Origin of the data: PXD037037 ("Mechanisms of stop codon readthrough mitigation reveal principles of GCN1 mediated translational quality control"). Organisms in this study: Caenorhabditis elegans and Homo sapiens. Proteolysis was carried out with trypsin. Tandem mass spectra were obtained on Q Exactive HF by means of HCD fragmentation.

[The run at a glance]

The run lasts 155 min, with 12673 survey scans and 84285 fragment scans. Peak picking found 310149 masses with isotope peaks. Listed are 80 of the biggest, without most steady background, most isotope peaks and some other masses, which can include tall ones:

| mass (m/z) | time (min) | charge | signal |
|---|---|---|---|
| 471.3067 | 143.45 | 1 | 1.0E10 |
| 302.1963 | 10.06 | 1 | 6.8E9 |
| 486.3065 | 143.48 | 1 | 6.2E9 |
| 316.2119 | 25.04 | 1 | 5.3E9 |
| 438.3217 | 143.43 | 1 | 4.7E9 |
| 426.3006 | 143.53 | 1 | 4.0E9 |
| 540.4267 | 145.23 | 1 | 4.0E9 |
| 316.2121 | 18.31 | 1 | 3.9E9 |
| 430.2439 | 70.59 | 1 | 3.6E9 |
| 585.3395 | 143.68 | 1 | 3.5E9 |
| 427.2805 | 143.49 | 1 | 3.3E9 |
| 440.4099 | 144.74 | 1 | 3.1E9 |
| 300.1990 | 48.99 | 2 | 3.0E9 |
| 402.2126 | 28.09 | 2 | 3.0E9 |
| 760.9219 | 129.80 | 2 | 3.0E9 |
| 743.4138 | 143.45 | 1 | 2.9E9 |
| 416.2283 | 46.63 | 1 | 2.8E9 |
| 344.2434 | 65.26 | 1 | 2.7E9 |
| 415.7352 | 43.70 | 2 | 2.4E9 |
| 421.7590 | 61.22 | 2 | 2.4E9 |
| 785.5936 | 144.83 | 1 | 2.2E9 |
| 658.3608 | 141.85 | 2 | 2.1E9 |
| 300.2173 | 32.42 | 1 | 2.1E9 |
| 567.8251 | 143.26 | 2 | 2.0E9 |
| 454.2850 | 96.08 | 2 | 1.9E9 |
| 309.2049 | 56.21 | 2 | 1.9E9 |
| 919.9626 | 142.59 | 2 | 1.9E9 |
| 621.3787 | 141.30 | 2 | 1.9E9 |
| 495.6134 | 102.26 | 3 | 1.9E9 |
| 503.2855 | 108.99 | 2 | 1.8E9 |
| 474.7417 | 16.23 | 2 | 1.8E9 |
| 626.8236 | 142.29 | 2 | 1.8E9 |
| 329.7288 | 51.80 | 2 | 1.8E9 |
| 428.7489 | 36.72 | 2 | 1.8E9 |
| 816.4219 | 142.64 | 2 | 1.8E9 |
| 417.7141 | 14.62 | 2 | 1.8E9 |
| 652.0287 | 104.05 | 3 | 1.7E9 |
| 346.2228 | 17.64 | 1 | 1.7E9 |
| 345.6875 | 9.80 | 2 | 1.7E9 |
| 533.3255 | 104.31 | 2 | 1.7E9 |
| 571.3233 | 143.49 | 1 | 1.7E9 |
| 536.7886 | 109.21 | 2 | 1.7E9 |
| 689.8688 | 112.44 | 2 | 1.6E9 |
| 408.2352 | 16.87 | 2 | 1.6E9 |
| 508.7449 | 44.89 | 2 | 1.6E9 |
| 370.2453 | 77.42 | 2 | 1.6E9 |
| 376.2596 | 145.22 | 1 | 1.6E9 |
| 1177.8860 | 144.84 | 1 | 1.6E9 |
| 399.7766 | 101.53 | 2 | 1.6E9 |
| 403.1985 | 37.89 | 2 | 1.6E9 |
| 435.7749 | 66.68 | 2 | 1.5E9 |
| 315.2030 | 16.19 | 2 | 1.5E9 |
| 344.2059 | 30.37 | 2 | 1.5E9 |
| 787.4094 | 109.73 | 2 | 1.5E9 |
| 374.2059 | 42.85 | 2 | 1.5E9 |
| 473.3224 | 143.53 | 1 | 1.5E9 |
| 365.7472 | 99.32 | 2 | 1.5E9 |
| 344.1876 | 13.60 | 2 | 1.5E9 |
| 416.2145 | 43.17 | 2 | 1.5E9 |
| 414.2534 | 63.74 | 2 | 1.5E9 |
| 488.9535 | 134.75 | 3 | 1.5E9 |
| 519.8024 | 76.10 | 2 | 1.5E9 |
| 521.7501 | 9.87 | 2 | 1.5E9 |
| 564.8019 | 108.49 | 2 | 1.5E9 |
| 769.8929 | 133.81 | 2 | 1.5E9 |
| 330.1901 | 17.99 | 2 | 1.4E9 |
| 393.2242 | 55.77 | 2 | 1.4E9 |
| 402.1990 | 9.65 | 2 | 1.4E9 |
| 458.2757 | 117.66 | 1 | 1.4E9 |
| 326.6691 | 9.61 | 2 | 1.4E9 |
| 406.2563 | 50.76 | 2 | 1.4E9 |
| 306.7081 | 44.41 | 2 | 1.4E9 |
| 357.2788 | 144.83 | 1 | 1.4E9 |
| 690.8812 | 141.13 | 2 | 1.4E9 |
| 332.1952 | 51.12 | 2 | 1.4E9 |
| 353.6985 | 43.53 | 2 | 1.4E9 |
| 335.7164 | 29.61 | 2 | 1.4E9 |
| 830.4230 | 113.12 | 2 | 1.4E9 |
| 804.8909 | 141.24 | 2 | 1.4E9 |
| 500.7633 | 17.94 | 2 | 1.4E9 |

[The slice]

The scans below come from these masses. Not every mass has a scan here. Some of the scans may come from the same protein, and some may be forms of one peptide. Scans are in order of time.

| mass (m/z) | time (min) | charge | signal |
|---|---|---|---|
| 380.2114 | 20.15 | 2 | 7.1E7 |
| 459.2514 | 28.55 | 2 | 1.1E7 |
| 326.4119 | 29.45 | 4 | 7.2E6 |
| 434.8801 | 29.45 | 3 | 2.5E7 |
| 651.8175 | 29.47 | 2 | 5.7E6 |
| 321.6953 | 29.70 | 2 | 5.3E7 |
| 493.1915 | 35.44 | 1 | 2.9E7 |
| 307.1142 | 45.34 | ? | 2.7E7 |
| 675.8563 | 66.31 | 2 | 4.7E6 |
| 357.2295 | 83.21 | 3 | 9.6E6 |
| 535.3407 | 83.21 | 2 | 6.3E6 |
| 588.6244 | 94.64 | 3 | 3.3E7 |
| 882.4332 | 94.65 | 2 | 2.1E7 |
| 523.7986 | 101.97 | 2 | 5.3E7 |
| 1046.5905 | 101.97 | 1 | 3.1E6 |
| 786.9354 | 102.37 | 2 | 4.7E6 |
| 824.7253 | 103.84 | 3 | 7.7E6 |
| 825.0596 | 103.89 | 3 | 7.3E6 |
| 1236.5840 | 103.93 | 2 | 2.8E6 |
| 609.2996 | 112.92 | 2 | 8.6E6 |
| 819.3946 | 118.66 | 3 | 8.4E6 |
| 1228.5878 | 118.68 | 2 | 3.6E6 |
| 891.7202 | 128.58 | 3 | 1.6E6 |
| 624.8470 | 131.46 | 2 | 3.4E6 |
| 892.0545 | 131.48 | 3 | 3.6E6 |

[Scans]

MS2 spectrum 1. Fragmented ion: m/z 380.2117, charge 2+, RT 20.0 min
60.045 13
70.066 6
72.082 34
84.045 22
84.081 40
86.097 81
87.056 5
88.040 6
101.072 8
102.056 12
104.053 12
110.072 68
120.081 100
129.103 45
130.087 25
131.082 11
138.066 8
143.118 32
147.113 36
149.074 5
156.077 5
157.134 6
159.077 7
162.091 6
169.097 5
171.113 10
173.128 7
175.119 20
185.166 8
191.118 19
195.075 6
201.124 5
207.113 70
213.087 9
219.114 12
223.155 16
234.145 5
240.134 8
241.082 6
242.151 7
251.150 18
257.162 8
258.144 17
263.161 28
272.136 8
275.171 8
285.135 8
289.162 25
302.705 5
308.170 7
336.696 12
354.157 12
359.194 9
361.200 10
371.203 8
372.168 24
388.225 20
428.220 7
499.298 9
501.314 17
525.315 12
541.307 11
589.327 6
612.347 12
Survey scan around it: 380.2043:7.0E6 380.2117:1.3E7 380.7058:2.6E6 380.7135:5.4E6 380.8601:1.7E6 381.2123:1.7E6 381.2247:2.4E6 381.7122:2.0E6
Best hit: FALGHSK 0.99
Source protein: Large ribosomal subunit protein eL6 (rpl-6, P47991)
Peak labels:
60.045: immonium S
84.081: immonium K-NH3
86.097: immonium L/I
110.072: immonium H
120.081: immonium F
129.103: y1-H2O
130.087: y1-NH3
147.113: y1
191.118: a2
219.114: b2
234.145: y2
242.151: int ALG
308.170: int LGH
371.203: y3
428.220: y4
541.307: y5
612.347: y6

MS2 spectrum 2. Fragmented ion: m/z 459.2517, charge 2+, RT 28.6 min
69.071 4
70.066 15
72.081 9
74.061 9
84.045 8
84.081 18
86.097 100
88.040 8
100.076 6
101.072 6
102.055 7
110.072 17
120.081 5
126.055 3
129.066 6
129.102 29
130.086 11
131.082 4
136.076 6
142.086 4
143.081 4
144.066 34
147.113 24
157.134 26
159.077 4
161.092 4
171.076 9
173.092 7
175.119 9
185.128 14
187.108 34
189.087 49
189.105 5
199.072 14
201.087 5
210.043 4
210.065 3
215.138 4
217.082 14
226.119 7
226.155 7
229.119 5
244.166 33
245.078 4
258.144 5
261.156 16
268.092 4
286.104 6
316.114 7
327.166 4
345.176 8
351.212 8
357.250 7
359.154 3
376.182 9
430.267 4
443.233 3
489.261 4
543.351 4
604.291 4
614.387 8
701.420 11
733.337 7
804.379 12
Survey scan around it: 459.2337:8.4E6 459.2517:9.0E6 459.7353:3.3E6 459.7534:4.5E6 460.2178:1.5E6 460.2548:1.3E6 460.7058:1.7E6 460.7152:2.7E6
Best hit: DTSAK[Carboxymethyl]LPK 0.75; alternatively something else 0.25
Source protein: Large ribosomal subunit protein eL6 (rpl-6, P47991), if the peptide is right
Peak labels:
70.066: immonium P
74.061: immonium T
84.081: immonium K-NH3
86.097: immonium L/I
88.040: a1
129.102: y1-H2O
130.086: y1-NH3
131.082: int SA-CO
147.113: y1
159.077: int SA
189.087: a2
199.072: b2-H2O
217.082: b2
226.155: y2-H2O
244.166: y2
258.144: int AK[Carboxymethyl]
286.104: b3-H2O
327.166: int SAK[Carboxymethyl]-H2O
345.176: int SAK[Carboxymethyl]
351.212: y6++
357.250: y3
543.351: y4
614.387: y5
701.420: y6

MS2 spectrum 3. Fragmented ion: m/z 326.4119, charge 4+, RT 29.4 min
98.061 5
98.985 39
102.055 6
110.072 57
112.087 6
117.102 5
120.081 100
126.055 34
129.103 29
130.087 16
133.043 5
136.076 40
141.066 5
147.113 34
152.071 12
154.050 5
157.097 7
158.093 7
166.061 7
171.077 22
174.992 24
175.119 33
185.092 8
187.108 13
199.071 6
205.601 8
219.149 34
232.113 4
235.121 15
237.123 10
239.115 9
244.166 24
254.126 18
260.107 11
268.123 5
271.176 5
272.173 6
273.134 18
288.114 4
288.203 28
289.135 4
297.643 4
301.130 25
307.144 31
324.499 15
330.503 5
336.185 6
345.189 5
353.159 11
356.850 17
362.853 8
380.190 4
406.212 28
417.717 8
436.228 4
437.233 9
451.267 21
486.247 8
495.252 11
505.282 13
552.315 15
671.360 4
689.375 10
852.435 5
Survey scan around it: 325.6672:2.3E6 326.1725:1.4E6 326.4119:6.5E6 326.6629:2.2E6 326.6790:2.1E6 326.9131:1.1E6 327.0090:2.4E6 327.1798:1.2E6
Best hit: ESPHYHTYLR 0.99
Source protein: Nucleolar protein 16 (CELE_F49E2.5, A0A4V0IJD5)
Peak labels:
102.055: a1
110.072: immonium H
112.087: immonium R-NH3
136.076: immonium Y
158.093: y1-NH3
175.119: y1
199.071: b2-H2O
271.176: y2-NH3
288.203: y2
330.503: y7+++
336.185: y5-H2O++
345.189: y5++
362.853: y8+++
417.717: y6-H2O++
451.267: y3
486.247: y7-H2O++
495.252: y7++
552.315: y4
671.360: y5-H2O
689.375: y5
852.435: y6

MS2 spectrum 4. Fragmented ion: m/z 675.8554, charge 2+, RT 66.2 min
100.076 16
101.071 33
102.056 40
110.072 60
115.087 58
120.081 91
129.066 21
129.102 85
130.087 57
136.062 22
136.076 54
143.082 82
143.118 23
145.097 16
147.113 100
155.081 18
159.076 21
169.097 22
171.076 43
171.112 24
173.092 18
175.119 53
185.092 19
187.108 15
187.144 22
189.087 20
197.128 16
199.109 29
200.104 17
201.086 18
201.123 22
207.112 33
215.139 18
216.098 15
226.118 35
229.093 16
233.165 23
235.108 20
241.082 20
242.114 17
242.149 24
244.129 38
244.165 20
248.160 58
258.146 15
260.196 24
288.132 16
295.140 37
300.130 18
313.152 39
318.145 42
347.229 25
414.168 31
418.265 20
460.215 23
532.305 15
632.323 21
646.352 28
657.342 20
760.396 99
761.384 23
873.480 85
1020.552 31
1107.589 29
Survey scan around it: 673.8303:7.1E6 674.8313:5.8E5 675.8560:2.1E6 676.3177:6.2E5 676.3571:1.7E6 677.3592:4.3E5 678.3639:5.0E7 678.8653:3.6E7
Best hit: AATSFINNNAVTK 0.99
Source protein: Cullin-1 (cul-1, Q17389)
Peak labels:
115.087: a2
120.081: immonium F
129.102: y1-H2O
130.087: y1-NH3
143.082: b2
143.118: int AV-CO
145.097: int AT-CO
147.113: y1
155.081: int AT-H2O
171.076: int TS-H2O
171.112: int AV
173.092: int AT
189.087: int TS
201.123: int VT
207.112: int SF-CO
226.118: b3-H2O
229.093: int NN
235.108: int SF
244.129: b3
248.160: y2
300.130: int NNA
313.152: b4-H2O
347.229: y3
418.265: y4
460.215: b5-H2O
532.305: y5
646.352: y6
760.396: y7
873.480: y8
1020.552: y9
1107.589: y10

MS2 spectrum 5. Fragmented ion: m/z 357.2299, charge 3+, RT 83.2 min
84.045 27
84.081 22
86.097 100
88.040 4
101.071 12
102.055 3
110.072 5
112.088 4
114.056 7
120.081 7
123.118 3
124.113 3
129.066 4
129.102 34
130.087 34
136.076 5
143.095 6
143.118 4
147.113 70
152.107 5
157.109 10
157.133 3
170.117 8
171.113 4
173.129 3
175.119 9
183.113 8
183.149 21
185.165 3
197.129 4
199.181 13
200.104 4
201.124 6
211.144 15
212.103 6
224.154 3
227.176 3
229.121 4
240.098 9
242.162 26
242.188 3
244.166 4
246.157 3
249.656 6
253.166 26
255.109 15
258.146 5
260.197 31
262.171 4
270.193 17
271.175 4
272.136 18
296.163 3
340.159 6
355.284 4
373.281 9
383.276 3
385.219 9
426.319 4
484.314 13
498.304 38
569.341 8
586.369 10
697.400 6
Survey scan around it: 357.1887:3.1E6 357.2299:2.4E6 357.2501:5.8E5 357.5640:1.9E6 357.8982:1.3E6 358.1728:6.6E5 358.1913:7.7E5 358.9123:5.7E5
Best hit: LRIDAQLIK 0.99
Source protein: Nucleolar protein 16 (CELE_F49E2.5, A0A4V0IJD5)
Peak labels:
84.045: immonium Q-NH3
84.081: immonium K-NH3
86.097: immonium L/I
88.040: immonium D
101.071: immonium Q
112.088: immonium R-NH3
129.102: y1-H2O
130.087: y1-NH3
147.113: y1
199.181: int LI-CO
200.104: int AQ
201.124: int ID-CO
227.176: int LI
229.121: int ID
242.188: y2-H2O
249.656: b4++
253.166: b2-NH3
260.197: y2
270.193: b2
355.284: a3
373.281: y3
383.276: b3
385.219: int RID
484.314: y4-NH3
498.304: b4
569.341: b5
697.400: b6

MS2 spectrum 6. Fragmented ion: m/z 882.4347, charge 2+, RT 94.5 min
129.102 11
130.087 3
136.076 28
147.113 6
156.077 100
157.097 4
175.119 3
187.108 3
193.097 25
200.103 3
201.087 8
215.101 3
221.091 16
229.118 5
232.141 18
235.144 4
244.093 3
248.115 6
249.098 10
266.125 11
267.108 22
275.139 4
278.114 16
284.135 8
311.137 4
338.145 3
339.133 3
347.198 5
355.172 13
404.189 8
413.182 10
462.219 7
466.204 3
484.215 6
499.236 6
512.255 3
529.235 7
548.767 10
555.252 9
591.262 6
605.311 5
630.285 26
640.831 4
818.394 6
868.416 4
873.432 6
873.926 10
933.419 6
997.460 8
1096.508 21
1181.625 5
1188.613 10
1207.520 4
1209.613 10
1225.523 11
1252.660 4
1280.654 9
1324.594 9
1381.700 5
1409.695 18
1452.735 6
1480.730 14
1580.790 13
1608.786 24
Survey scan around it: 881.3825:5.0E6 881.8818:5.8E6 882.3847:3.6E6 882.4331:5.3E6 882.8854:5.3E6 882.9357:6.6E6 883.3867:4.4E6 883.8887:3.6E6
Best hit: EENRPIEEVIAEAQH 0.99
Source protein: Nucleolar protein 16 (CELE_F49E2.5, A0A4V0IJD5)
Peak labels:
156.077: y1
200.103: int AQ
201.087: int AE
229.118: int EV
244.093: int EN
266.125: y2-H2O
267.108: y2-NH3
284.135: y2
338.145: y3-NH3
355.172: y3
466.204: y4-H2O
484.215: y4
499.236: b8++
529.235: b4
548.767: b9++
555.252: y5
605.311: b10++
640.831: b11++
868.416: b7
873.432: parent-H2O++
873.926: parent-NH3++
997.460: b8
1181.625: a10
1209.613: b10
1252.660: a11
1280.654: b11
1381.700: a12
1409.695: b12
1452.735: a13
1480.730: b13
1580.790: a14
1608.786: b14
Likely co-fragmented peptide: GYGYVEYDNLEDAEK, charge 2, m/z 882.89; its peaks: y1 147.113, b2 221.091, b3 278.114, y4 462.219, y5 591.262, y7 818.394, y8 933.419, y10 1225.523, y11 1324.594

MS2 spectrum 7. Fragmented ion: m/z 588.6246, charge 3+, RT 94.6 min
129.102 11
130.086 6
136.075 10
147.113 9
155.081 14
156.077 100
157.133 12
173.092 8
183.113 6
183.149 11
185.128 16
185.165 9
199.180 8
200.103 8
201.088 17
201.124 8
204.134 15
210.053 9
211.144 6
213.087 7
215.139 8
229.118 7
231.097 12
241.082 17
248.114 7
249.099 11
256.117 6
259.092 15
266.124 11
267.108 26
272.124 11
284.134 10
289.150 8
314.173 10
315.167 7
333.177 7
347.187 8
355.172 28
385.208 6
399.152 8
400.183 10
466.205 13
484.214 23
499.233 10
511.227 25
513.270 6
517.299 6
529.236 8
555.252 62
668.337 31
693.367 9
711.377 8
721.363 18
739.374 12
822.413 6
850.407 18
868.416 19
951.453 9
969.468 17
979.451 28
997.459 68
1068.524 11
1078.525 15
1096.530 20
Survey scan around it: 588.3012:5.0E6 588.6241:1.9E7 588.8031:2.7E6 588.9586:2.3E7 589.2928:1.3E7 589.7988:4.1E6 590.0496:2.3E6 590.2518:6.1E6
Same neutral mass as scan 6, at another charge and at about the same time. Recurring here: that scan's b7, b8, b8++, y1, y2, y3, y4 and y5.
Best hit: EENRPIEEVIAEAQH 0.99
Source protein: Nucleolar protein 16 (CELE_F49E2.5, A0A4V0IJD5)
Peak labels:
156.077: y1
157.133: int IA-CO
173.092: int AE-CO
183.149: int PI-CO
185.128: int IA
200.103: int AQ
201.088: int AE
201.124: int EV-CO
211.144: int PI
229.118: int EV
231.097: a2
241.082: b2-H2O
256.117: b4-H2O++
259.092: b2
266.124: y2-H2O
267.108: y2-NH3
272.124: int AEA
284.134: y2
314.173: int IAE
355.172: y3
385.208: int IAEA
400.183: int AEAQ
466.205: y4-H2O
484.214: y4
499.233: b8++
511.227: b4-H2O
529.236: b4
555.252: y5
668.337: y6
711.377: a6
721.363: b6-H2O
739.374: b6
850.407: b7-H2O
868.416: b7
969.468: a8
979.451: b8-H2O
997.459: b8
1078.525: b9-H2O
1096.530: b9

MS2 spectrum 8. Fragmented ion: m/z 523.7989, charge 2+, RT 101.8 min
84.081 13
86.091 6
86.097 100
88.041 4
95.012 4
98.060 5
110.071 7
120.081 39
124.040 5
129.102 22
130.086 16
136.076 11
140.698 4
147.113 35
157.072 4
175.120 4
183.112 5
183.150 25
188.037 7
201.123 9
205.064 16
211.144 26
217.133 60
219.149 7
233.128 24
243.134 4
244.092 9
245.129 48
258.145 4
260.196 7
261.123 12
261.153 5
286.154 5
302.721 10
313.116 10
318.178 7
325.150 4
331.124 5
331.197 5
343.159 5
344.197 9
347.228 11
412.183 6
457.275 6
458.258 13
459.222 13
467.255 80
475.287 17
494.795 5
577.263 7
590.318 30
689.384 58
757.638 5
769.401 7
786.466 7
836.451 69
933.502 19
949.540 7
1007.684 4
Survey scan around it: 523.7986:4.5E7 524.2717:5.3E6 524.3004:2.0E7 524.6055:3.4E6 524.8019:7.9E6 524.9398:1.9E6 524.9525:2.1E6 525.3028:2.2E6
Best hit: LPFVDQSIK 0.99
Source protein: Uncharacterized protein (CELE_R07E5.7, Q21821)
Peak labels:
84.081: immonium K-NH3
86.097: immonium L/I
120.081: immonium F
129.102: y1-H2O
130.086: y1-NH3
147.113: y1
183.112: int SI-H2O
183.150: a2
201.123: int SI
211.144: b2
217.133: int PF-CO
244.092: int DQ
245.129: int PF
260.196: y2
313.116: int DQS-H2O
331.124: int DQS
343.159: int VDQ
344.197: int PFV
347.228: y3
457.275: b4
458.258: y4-NH3
459.222: int PFVD
467.255: y8++
475.287: y4
590.318: y5
689.384: y6
836.451: y7
933.502: y8

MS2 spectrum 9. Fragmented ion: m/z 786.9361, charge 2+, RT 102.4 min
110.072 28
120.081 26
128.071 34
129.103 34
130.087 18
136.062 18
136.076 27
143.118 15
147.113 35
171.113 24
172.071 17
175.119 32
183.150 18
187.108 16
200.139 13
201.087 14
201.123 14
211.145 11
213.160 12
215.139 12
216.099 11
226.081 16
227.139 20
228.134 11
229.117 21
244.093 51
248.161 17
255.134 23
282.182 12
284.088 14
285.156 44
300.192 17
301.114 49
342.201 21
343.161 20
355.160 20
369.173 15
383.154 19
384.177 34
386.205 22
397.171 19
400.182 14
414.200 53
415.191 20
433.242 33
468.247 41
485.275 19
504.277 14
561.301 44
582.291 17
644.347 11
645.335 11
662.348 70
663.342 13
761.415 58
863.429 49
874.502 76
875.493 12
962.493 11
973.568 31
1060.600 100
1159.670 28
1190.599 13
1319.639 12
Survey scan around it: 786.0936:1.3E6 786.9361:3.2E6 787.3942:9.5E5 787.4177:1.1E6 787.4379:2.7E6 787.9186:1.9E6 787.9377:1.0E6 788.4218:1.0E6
Best hit: LGNEVSVLVTGANATK 0.99
Source protein: Probable electron transfer flavoprotein subunit alpha, mitochondrial (F27D4.1, Q93615)
Peak labels:
129.103: y1-H2O
130.087: y1-NH3
143.118: a2
147.113: y1
171.113: b2
172.071: int GN
187.108: int VS
201.123: int VT
213.160: int VL
216.099: int NE-CO
226.081: int NE-H2O
229.117: int EV
244.093: int NE
248.161: y2
282.182: int SVL-H2O
285.156: b3
300.192: int SVL
301.114: int GNE
343.161: int NEV
386.205: a4
397.171: b4-NH3
400.182: int GNEV
414.200: b4
433.242: y4
504.277: y5
561.301: y6
582.291: b6-H2O
662.348: y7
761.415: y8
874.502: y9
973.568: y10
1060.600: y11
1159.670: y12

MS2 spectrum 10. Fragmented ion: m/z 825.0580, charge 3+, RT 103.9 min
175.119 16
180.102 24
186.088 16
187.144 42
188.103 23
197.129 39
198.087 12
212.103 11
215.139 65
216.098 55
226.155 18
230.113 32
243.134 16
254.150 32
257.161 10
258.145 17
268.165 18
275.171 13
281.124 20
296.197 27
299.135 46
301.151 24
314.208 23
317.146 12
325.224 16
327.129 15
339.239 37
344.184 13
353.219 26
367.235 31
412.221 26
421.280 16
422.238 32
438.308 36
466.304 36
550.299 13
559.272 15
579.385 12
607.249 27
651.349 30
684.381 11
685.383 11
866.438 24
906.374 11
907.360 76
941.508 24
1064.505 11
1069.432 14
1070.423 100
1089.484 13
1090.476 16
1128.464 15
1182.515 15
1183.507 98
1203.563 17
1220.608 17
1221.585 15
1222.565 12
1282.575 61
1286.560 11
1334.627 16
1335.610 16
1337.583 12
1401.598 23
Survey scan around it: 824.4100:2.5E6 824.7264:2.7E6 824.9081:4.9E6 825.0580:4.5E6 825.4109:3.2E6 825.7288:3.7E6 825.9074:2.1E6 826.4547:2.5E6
Best hit: NTTIEITQAVDGTDM[Oxidation]SQTQFQK via the M+1 peak 0.90
Source protein: Nucleolar protein 16 (CELE_F49E2.5, A0A4V0IJD5)
Peak labels:
188.103: a2
198.087: b2-H2O
216.098: b2
257.161: y2-H2O
258.145: y2-NH3
275.171: y2
299.135: b3-H2O
301.151: int TQA
317.146: b3
344.184: int TIE
412.221: b4-H2O
422.238: y3
550.299: y4
559.272: b5
651.349: y5
866.438: y7
1064.505: y9-CH4SO
1222.565: y11-CH4SO
1286.560: y11
1401.598: y12

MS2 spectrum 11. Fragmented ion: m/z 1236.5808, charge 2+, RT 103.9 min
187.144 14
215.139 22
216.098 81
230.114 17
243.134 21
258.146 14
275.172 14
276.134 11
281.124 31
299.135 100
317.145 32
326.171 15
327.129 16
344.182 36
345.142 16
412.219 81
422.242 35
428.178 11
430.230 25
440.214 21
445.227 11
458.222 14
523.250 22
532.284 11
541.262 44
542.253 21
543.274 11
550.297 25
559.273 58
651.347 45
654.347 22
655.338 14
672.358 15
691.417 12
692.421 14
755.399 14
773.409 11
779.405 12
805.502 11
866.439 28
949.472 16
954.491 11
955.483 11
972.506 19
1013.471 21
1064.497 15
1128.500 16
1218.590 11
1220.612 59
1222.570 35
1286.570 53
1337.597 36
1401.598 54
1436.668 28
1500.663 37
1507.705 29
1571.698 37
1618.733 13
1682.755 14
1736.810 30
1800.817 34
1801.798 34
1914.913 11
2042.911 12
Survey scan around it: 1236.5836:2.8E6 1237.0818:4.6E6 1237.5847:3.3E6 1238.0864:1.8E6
Best hit: NTTIEITQAVDGTDM[Oxidation]SQTQFQK 0.99
Source protein: Nucleolar protein 16 (CELE_F49E2.5, A0A4V0IJD5)
Peak labels:
187.144: int TI-CO
215.139: int TI
216.098: b2
230.114: int TQ
243.134: int IE
258.146: y2-NH3
275.172: y2
276.134: int QF
299.135: b3-H2O
317.145: b3
326.171: int TIE-H2O
344.182: int TIE
412.219: b4-H2O
422.242: y3
430.230: b4
445.227: int TTIE
532.284: y4-H2O
541.262: b5-H2O
550.297: y4
559.273: b5
651.347: y5
654.347: b6-H2O
672.358: b6
755.399: b7-H2O
773.409: b7
779.405: y6
866.439: y7
949.472: y8-CH4SO
954.491: b9-H2O
955.483: b9-NH3
972.506: b9
1013.471: y8
1064.497: y9-CH4SO
1128.500: y9
1222.570: y11-CH4SO
1286.570: y11
1337.597: y12-CH4SO
1401.598: y12
1436.668: y13-CH4SO
1500.663: y13
1507.705: y14-CH4SO
1571.698: y14
1736.810: y16-CH4SO
1800.817: y16

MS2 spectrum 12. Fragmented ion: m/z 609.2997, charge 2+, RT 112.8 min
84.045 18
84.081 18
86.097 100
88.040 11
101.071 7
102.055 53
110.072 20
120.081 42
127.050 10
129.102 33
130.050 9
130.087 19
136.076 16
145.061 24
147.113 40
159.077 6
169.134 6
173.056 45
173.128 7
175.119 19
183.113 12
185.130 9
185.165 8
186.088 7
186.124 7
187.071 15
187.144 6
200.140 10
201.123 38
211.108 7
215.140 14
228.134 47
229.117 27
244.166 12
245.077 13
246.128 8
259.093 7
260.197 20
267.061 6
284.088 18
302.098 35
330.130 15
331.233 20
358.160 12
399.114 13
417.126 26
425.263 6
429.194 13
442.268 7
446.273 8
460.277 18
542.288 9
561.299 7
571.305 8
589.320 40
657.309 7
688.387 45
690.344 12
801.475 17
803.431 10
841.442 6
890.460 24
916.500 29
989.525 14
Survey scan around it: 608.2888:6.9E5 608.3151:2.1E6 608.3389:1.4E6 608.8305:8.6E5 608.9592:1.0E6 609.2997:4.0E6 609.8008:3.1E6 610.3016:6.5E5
Best hit: DGEDLVEEALK 0.99
Source protein: Uncharacterized protein (CELE_R07E5.7, Q21821)
Peak labels:
84.045: immonium E-H2O
84.081: immonium K-NH3
86.097: immonium L/I
88.040: a1
102.055: immonium E
129.102: y1-H2O
130.087: y1-NH3
145.061: a2
147.113: y1
159.077: int GE-CO
173.056: b2
185.130: int AL
187.071: int GE
201.123: int DL-CO
229.117: int DL
245.077: int ED
259.093: int EE
260.197: y2
284.088: b3-H2O
302.098: b3
330.130: int EEA
331.233: y3
358.160: int EDL
399.114: b4-H2O
417.126: b4
442.268: y4-H2O
460.277: y4
571.305: y5-H2O
589.320: y5
688.387: y6
801.475: y7
916.500: y8

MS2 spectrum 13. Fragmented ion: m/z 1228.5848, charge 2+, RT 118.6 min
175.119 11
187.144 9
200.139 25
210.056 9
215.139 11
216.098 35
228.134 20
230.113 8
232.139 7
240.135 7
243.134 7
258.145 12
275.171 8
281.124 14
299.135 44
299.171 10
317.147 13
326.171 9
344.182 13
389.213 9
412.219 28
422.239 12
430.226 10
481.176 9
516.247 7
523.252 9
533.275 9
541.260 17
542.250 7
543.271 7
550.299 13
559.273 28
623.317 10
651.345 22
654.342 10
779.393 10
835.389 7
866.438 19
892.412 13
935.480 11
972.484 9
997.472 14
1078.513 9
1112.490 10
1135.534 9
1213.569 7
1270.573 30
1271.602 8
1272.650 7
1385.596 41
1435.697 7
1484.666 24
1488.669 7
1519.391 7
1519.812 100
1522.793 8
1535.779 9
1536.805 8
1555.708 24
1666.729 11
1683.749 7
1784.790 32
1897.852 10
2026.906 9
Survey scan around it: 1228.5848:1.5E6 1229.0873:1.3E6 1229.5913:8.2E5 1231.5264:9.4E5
Against scan 11, the neutral mass is about 15.99 Da lighter. The peaks in common include scan 11's b5, b9, y2, y3, y4, y5, y6 and y7. Moved by the same mass: scan 11's y8 to 997.472, y9 to 1112.490, y11 to 1270.573, y12 to 1385.596, y13 to 1484.666.
Best hit: NTTIEITQAVDGTDMSQTQFQK 0.99
Source protein: Nucleolar protein 16 (CELE_F49E2.5, A0A4V0IJD5)
Peak labels:
187.144: int TI-CO
215.139: int TI
216.098: b2
230.113: int TQ
243.134: int IE
258.145: y2-NH3
275.171: y2
299.135: b3-H2O
299.171: int QAV
317.147: b3
326.171: int TIE-H2O
344.182: int TIE
412.219: b4-H2O
422.239: y3
430.226: b4
533.275: y4-NH3
541.260: b5-H2O
542.250: b5-NH3
550.299: y4
559.273: b5
651.345: y5
654.342: b6-H2O
779.393: y6
866.438: y7
972.484: b9
997.472: y8
1112.490: y9
1213.569: y10
1270.573: y11
1385.596: y12
1484.666: y13
1555.708: y14
1666.729: y15-NH3
1683.749: y15
1784.790: y16
2026.906: y18

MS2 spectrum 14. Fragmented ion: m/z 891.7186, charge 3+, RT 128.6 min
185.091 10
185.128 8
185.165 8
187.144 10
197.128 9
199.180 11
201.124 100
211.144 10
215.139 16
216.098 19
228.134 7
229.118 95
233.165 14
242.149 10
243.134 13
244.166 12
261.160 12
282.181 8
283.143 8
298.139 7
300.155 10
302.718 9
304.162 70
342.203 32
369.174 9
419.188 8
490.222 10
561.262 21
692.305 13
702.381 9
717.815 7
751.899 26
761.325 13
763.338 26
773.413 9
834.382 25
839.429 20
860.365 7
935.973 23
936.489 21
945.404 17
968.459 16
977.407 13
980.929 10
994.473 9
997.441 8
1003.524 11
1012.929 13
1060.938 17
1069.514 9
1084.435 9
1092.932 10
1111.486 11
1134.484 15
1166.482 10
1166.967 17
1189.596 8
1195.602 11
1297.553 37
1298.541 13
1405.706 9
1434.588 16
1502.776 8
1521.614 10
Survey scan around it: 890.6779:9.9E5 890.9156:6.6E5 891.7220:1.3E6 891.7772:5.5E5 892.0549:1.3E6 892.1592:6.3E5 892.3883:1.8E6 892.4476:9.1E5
Best hit: DIIFC[Carbamidomethyl]AGLM[Oxidation]DSHGENYAAMAADER 0.99
Source protein: Nucleolar protein 16 (CELE_F49E2.5, A0A4V0IJD5)
Peak labels:
201.124: a2
229.118: b2
233.165: int IF-CO
242.149: int AGL
261.160: int IF
304.162: y2
342.203: b3
419.188: y3
490.222: y4
561.262: y5
692.305: y6
717.815: y13++
761.325: y14++
763.338: y7
834.382: y8
945.404: y18-CH4SO++
977.407: y18++
980.929: y19-CH4SO++
997.441: y9
1012.929: y19++
1060.938: y20-CH4SO++
1084.435: y20-NH3++
1092.932: y20++
1111.486: y10
1134.484: b10-H2O
1166.482: y21++
1297.553: y12
1434.588: y13

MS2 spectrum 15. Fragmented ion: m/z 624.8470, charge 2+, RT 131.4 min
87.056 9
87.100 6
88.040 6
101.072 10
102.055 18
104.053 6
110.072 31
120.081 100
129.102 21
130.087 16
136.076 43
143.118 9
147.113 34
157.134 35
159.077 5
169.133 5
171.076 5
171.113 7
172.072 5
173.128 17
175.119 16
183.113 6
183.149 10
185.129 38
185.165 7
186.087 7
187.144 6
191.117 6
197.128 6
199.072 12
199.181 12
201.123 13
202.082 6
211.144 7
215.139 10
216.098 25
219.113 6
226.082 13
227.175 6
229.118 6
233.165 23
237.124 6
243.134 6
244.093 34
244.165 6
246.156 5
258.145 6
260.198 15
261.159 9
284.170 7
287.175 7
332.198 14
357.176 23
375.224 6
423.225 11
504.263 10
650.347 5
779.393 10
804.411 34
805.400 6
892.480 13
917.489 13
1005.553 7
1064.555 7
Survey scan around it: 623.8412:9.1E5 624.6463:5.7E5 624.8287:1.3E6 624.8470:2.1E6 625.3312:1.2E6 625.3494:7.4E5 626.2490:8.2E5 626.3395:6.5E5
Best hit: LAFLSNVEDLK 0.99
Source protein: CRAL-TRIO domain-containing protein (CELE_T03F7.7, Q8I4G3)
Peak labels:
87.056: immonium N
88.040: immonium D
102.055: immonium E
120.081: immonium F
129.102: y1-H2O
130.087: y1-NH3
147.113: y1
157.134: a2
185.129: b2
260.198: y2
332.198: b3
375.224: y3
504.263: y4
804.411: y7
917.489: y8
1064.555: y9
Likely co-fragmented peptide: NELLENIFEK, charge 2, m/z 624.83; its peaks: b2 244.093, b3 357.176, y3 423.225, y5 650.347, y6 779.393, y7 892.480

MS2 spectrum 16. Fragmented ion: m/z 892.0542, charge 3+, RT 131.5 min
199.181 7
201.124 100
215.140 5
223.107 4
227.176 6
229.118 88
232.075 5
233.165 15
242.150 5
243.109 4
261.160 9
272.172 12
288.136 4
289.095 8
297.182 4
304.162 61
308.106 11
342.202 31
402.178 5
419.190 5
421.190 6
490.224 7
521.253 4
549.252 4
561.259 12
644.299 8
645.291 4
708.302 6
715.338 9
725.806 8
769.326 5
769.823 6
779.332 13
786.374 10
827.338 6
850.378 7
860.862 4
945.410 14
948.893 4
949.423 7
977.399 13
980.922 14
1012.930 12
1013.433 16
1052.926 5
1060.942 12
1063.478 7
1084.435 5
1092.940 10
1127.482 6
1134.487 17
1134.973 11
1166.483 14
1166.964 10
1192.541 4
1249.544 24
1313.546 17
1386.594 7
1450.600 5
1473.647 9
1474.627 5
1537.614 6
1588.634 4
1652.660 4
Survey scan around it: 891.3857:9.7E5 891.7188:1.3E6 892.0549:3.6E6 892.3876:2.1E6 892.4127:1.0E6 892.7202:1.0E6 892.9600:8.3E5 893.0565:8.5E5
Best hit: DIIFC[Carbamidomethyl]AGLMDSHGENYAAM[Oxidation]AADER via the M+1 peak 0.99
Source protein: Nucleolar protein 16 (CELE_F49E2.5, A0A4V0IJD5)
Peak labels:
199.181: int II-CO
201.124: a2
227.176: int II
229.118: b2
232.075: int C[Carbamidomethyl]A
233.165: int IF-CO
242.150: int AGL
261.160: int IF
289.095: int C[Carbamidomethyl]AG
304.162: y2
308.106: int FC[Carbamidomethyl]
342.202: b3
402.178: int C[Carbamidomethyl]AGL
419.190: y3
421.190: int IFC[Carbamidomethyl]
490.224: y4
561.259: y5
644.299: y6-CH4SO
708.302: y6
715.338: y7-CH4SO
725.806: y13++
769.326: y14++
769.823: y14++ M+1
779.332: y7
786.374: y8-CH4SO
850.378: y8
945.410: y18-CH4SO++
948.893: y17++
977.399: y18++
980.922: y19-CH4SO++
1012.930: y19++
1013.433: y9
1060.942: y20-CH4SO++
1063.478: y10-CH4SO
1084.435: y20-NH3++
1092.940: y20++
1127.482: y10
1166.483: y21++
1249.544: y12-CH4SO
1313.546: y12
1450.600: y13
1537.614: y14
1652.660: y15

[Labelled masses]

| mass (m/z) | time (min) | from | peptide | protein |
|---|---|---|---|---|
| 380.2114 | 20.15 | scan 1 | FALGHSK | rpl-6 |
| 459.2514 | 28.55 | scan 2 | DTSAK[Carboxymethyl]LPK (uncertain) | rpl-6, if the peptide is right |
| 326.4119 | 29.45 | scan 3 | ESPHYHTYLR | Nucleolar protein 16 (A0A4V0IJD5) |
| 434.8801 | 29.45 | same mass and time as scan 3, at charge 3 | ESPHYHTYLR | Nucleolar protein 16 (A0A4V0IJD5) |
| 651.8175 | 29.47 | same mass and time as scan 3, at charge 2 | ESPHYHTYLR | Nucleolar protein 16 (A0A4V0IJD5) |
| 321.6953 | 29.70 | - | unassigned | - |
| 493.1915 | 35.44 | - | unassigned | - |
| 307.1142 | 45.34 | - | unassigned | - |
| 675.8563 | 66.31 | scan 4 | AATSFINNNAVTK | cul-1 |
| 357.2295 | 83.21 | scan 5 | LRIDAQLIK | Nucleolar protein 16 (A0A4V0IJD5) |
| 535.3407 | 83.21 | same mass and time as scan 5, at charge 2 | LRIDAQLIK | Nucleolar protein 16 (A0A4V0IJD5) |
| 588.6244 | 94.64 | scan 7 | EENRPIEEVIAEAQH | Nucleolar protein 16 (A0A4V0IJD5) |
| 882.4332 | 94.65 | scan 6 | EENRPIEEVIAEAQH | Nucleolar protein 16 (A0A4V0IJD5) |
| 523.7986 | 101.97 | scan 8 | LPFVDQSIK | Uncharacterized protein (Q21821) |
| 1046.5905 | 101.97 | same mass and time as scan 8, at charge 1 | LPFVDQSIK | Uncharacterized protein (Q21821) |
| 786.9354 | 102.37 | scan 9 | LGNEVSVLVTGANATK | F27D4.1 |
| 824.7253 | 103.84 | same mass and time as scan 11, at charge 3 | NTTIEITQAVDGTDM[Oxidation]SQTQFQK | Nucleolar protein 16 (A0A4V0IJD5) |
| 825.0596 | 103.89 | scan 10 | NTTIEITQAVDGTDM[Oxidation]SQTQFQK via the M+1 peak | Nucleolar protein 16 (A0A4V0IJD5) |
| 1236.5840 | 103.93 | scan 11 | NTTIEITQAVDGTDM[Oxidation]SQTQFQK | Nucleolar protein 16 (A0A4V0IJD5) |
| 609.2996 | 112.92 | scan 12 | DGEDLVEEALK | Uncharacterized protein (Q21821) |
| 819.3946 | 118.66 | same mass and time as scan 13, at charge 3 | NTTIEITQAVDGTDMSQTQFQK | Nucleolar protein 16 (A0A4V0IJD5) |
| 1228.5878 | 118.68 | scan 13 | NTTIEITQAVDGTDMSQTQFQK | Nucleolar protein 16 (A0A4V0IJD5) |
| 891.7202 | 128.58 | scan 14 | DIIFC[Carbamidomethyl]AGLM[Oxidation]DSHGENYAAMAADER | Nucleolar protein 16 (A0A4V0IJD5) |
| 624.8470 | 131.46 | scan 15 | LAFLSNVEDLK | CRAL-TRIO domain-containing protein (Q8I4G3) |
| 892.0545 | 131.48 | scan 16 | DIIFC[Carbamidomethyl]AGLMDSHGENYAAM[Oxidation]AADER via the M+1 peak | Nucleolar protein 16 (A0A4V0IJD5) |

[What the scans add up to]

- Scans 3, 5, 6, 7, 10, 11, 13, 14 and 16: 5 peptides of Nucleolar protein 16 (CELE_F49E2.5, A0A4V0IJD5). These scans cover residues 1120-1141, 1165-1173, 1217-1240, 1259-1268 and 1271-1285 of its 1285 residues.
- Scans 8 and 12: 2 peptides of Uncharacterized protein (CELE_R07E5.7, Q21821). These scans cover residues 65-73 and 83-93 of its 191 residues.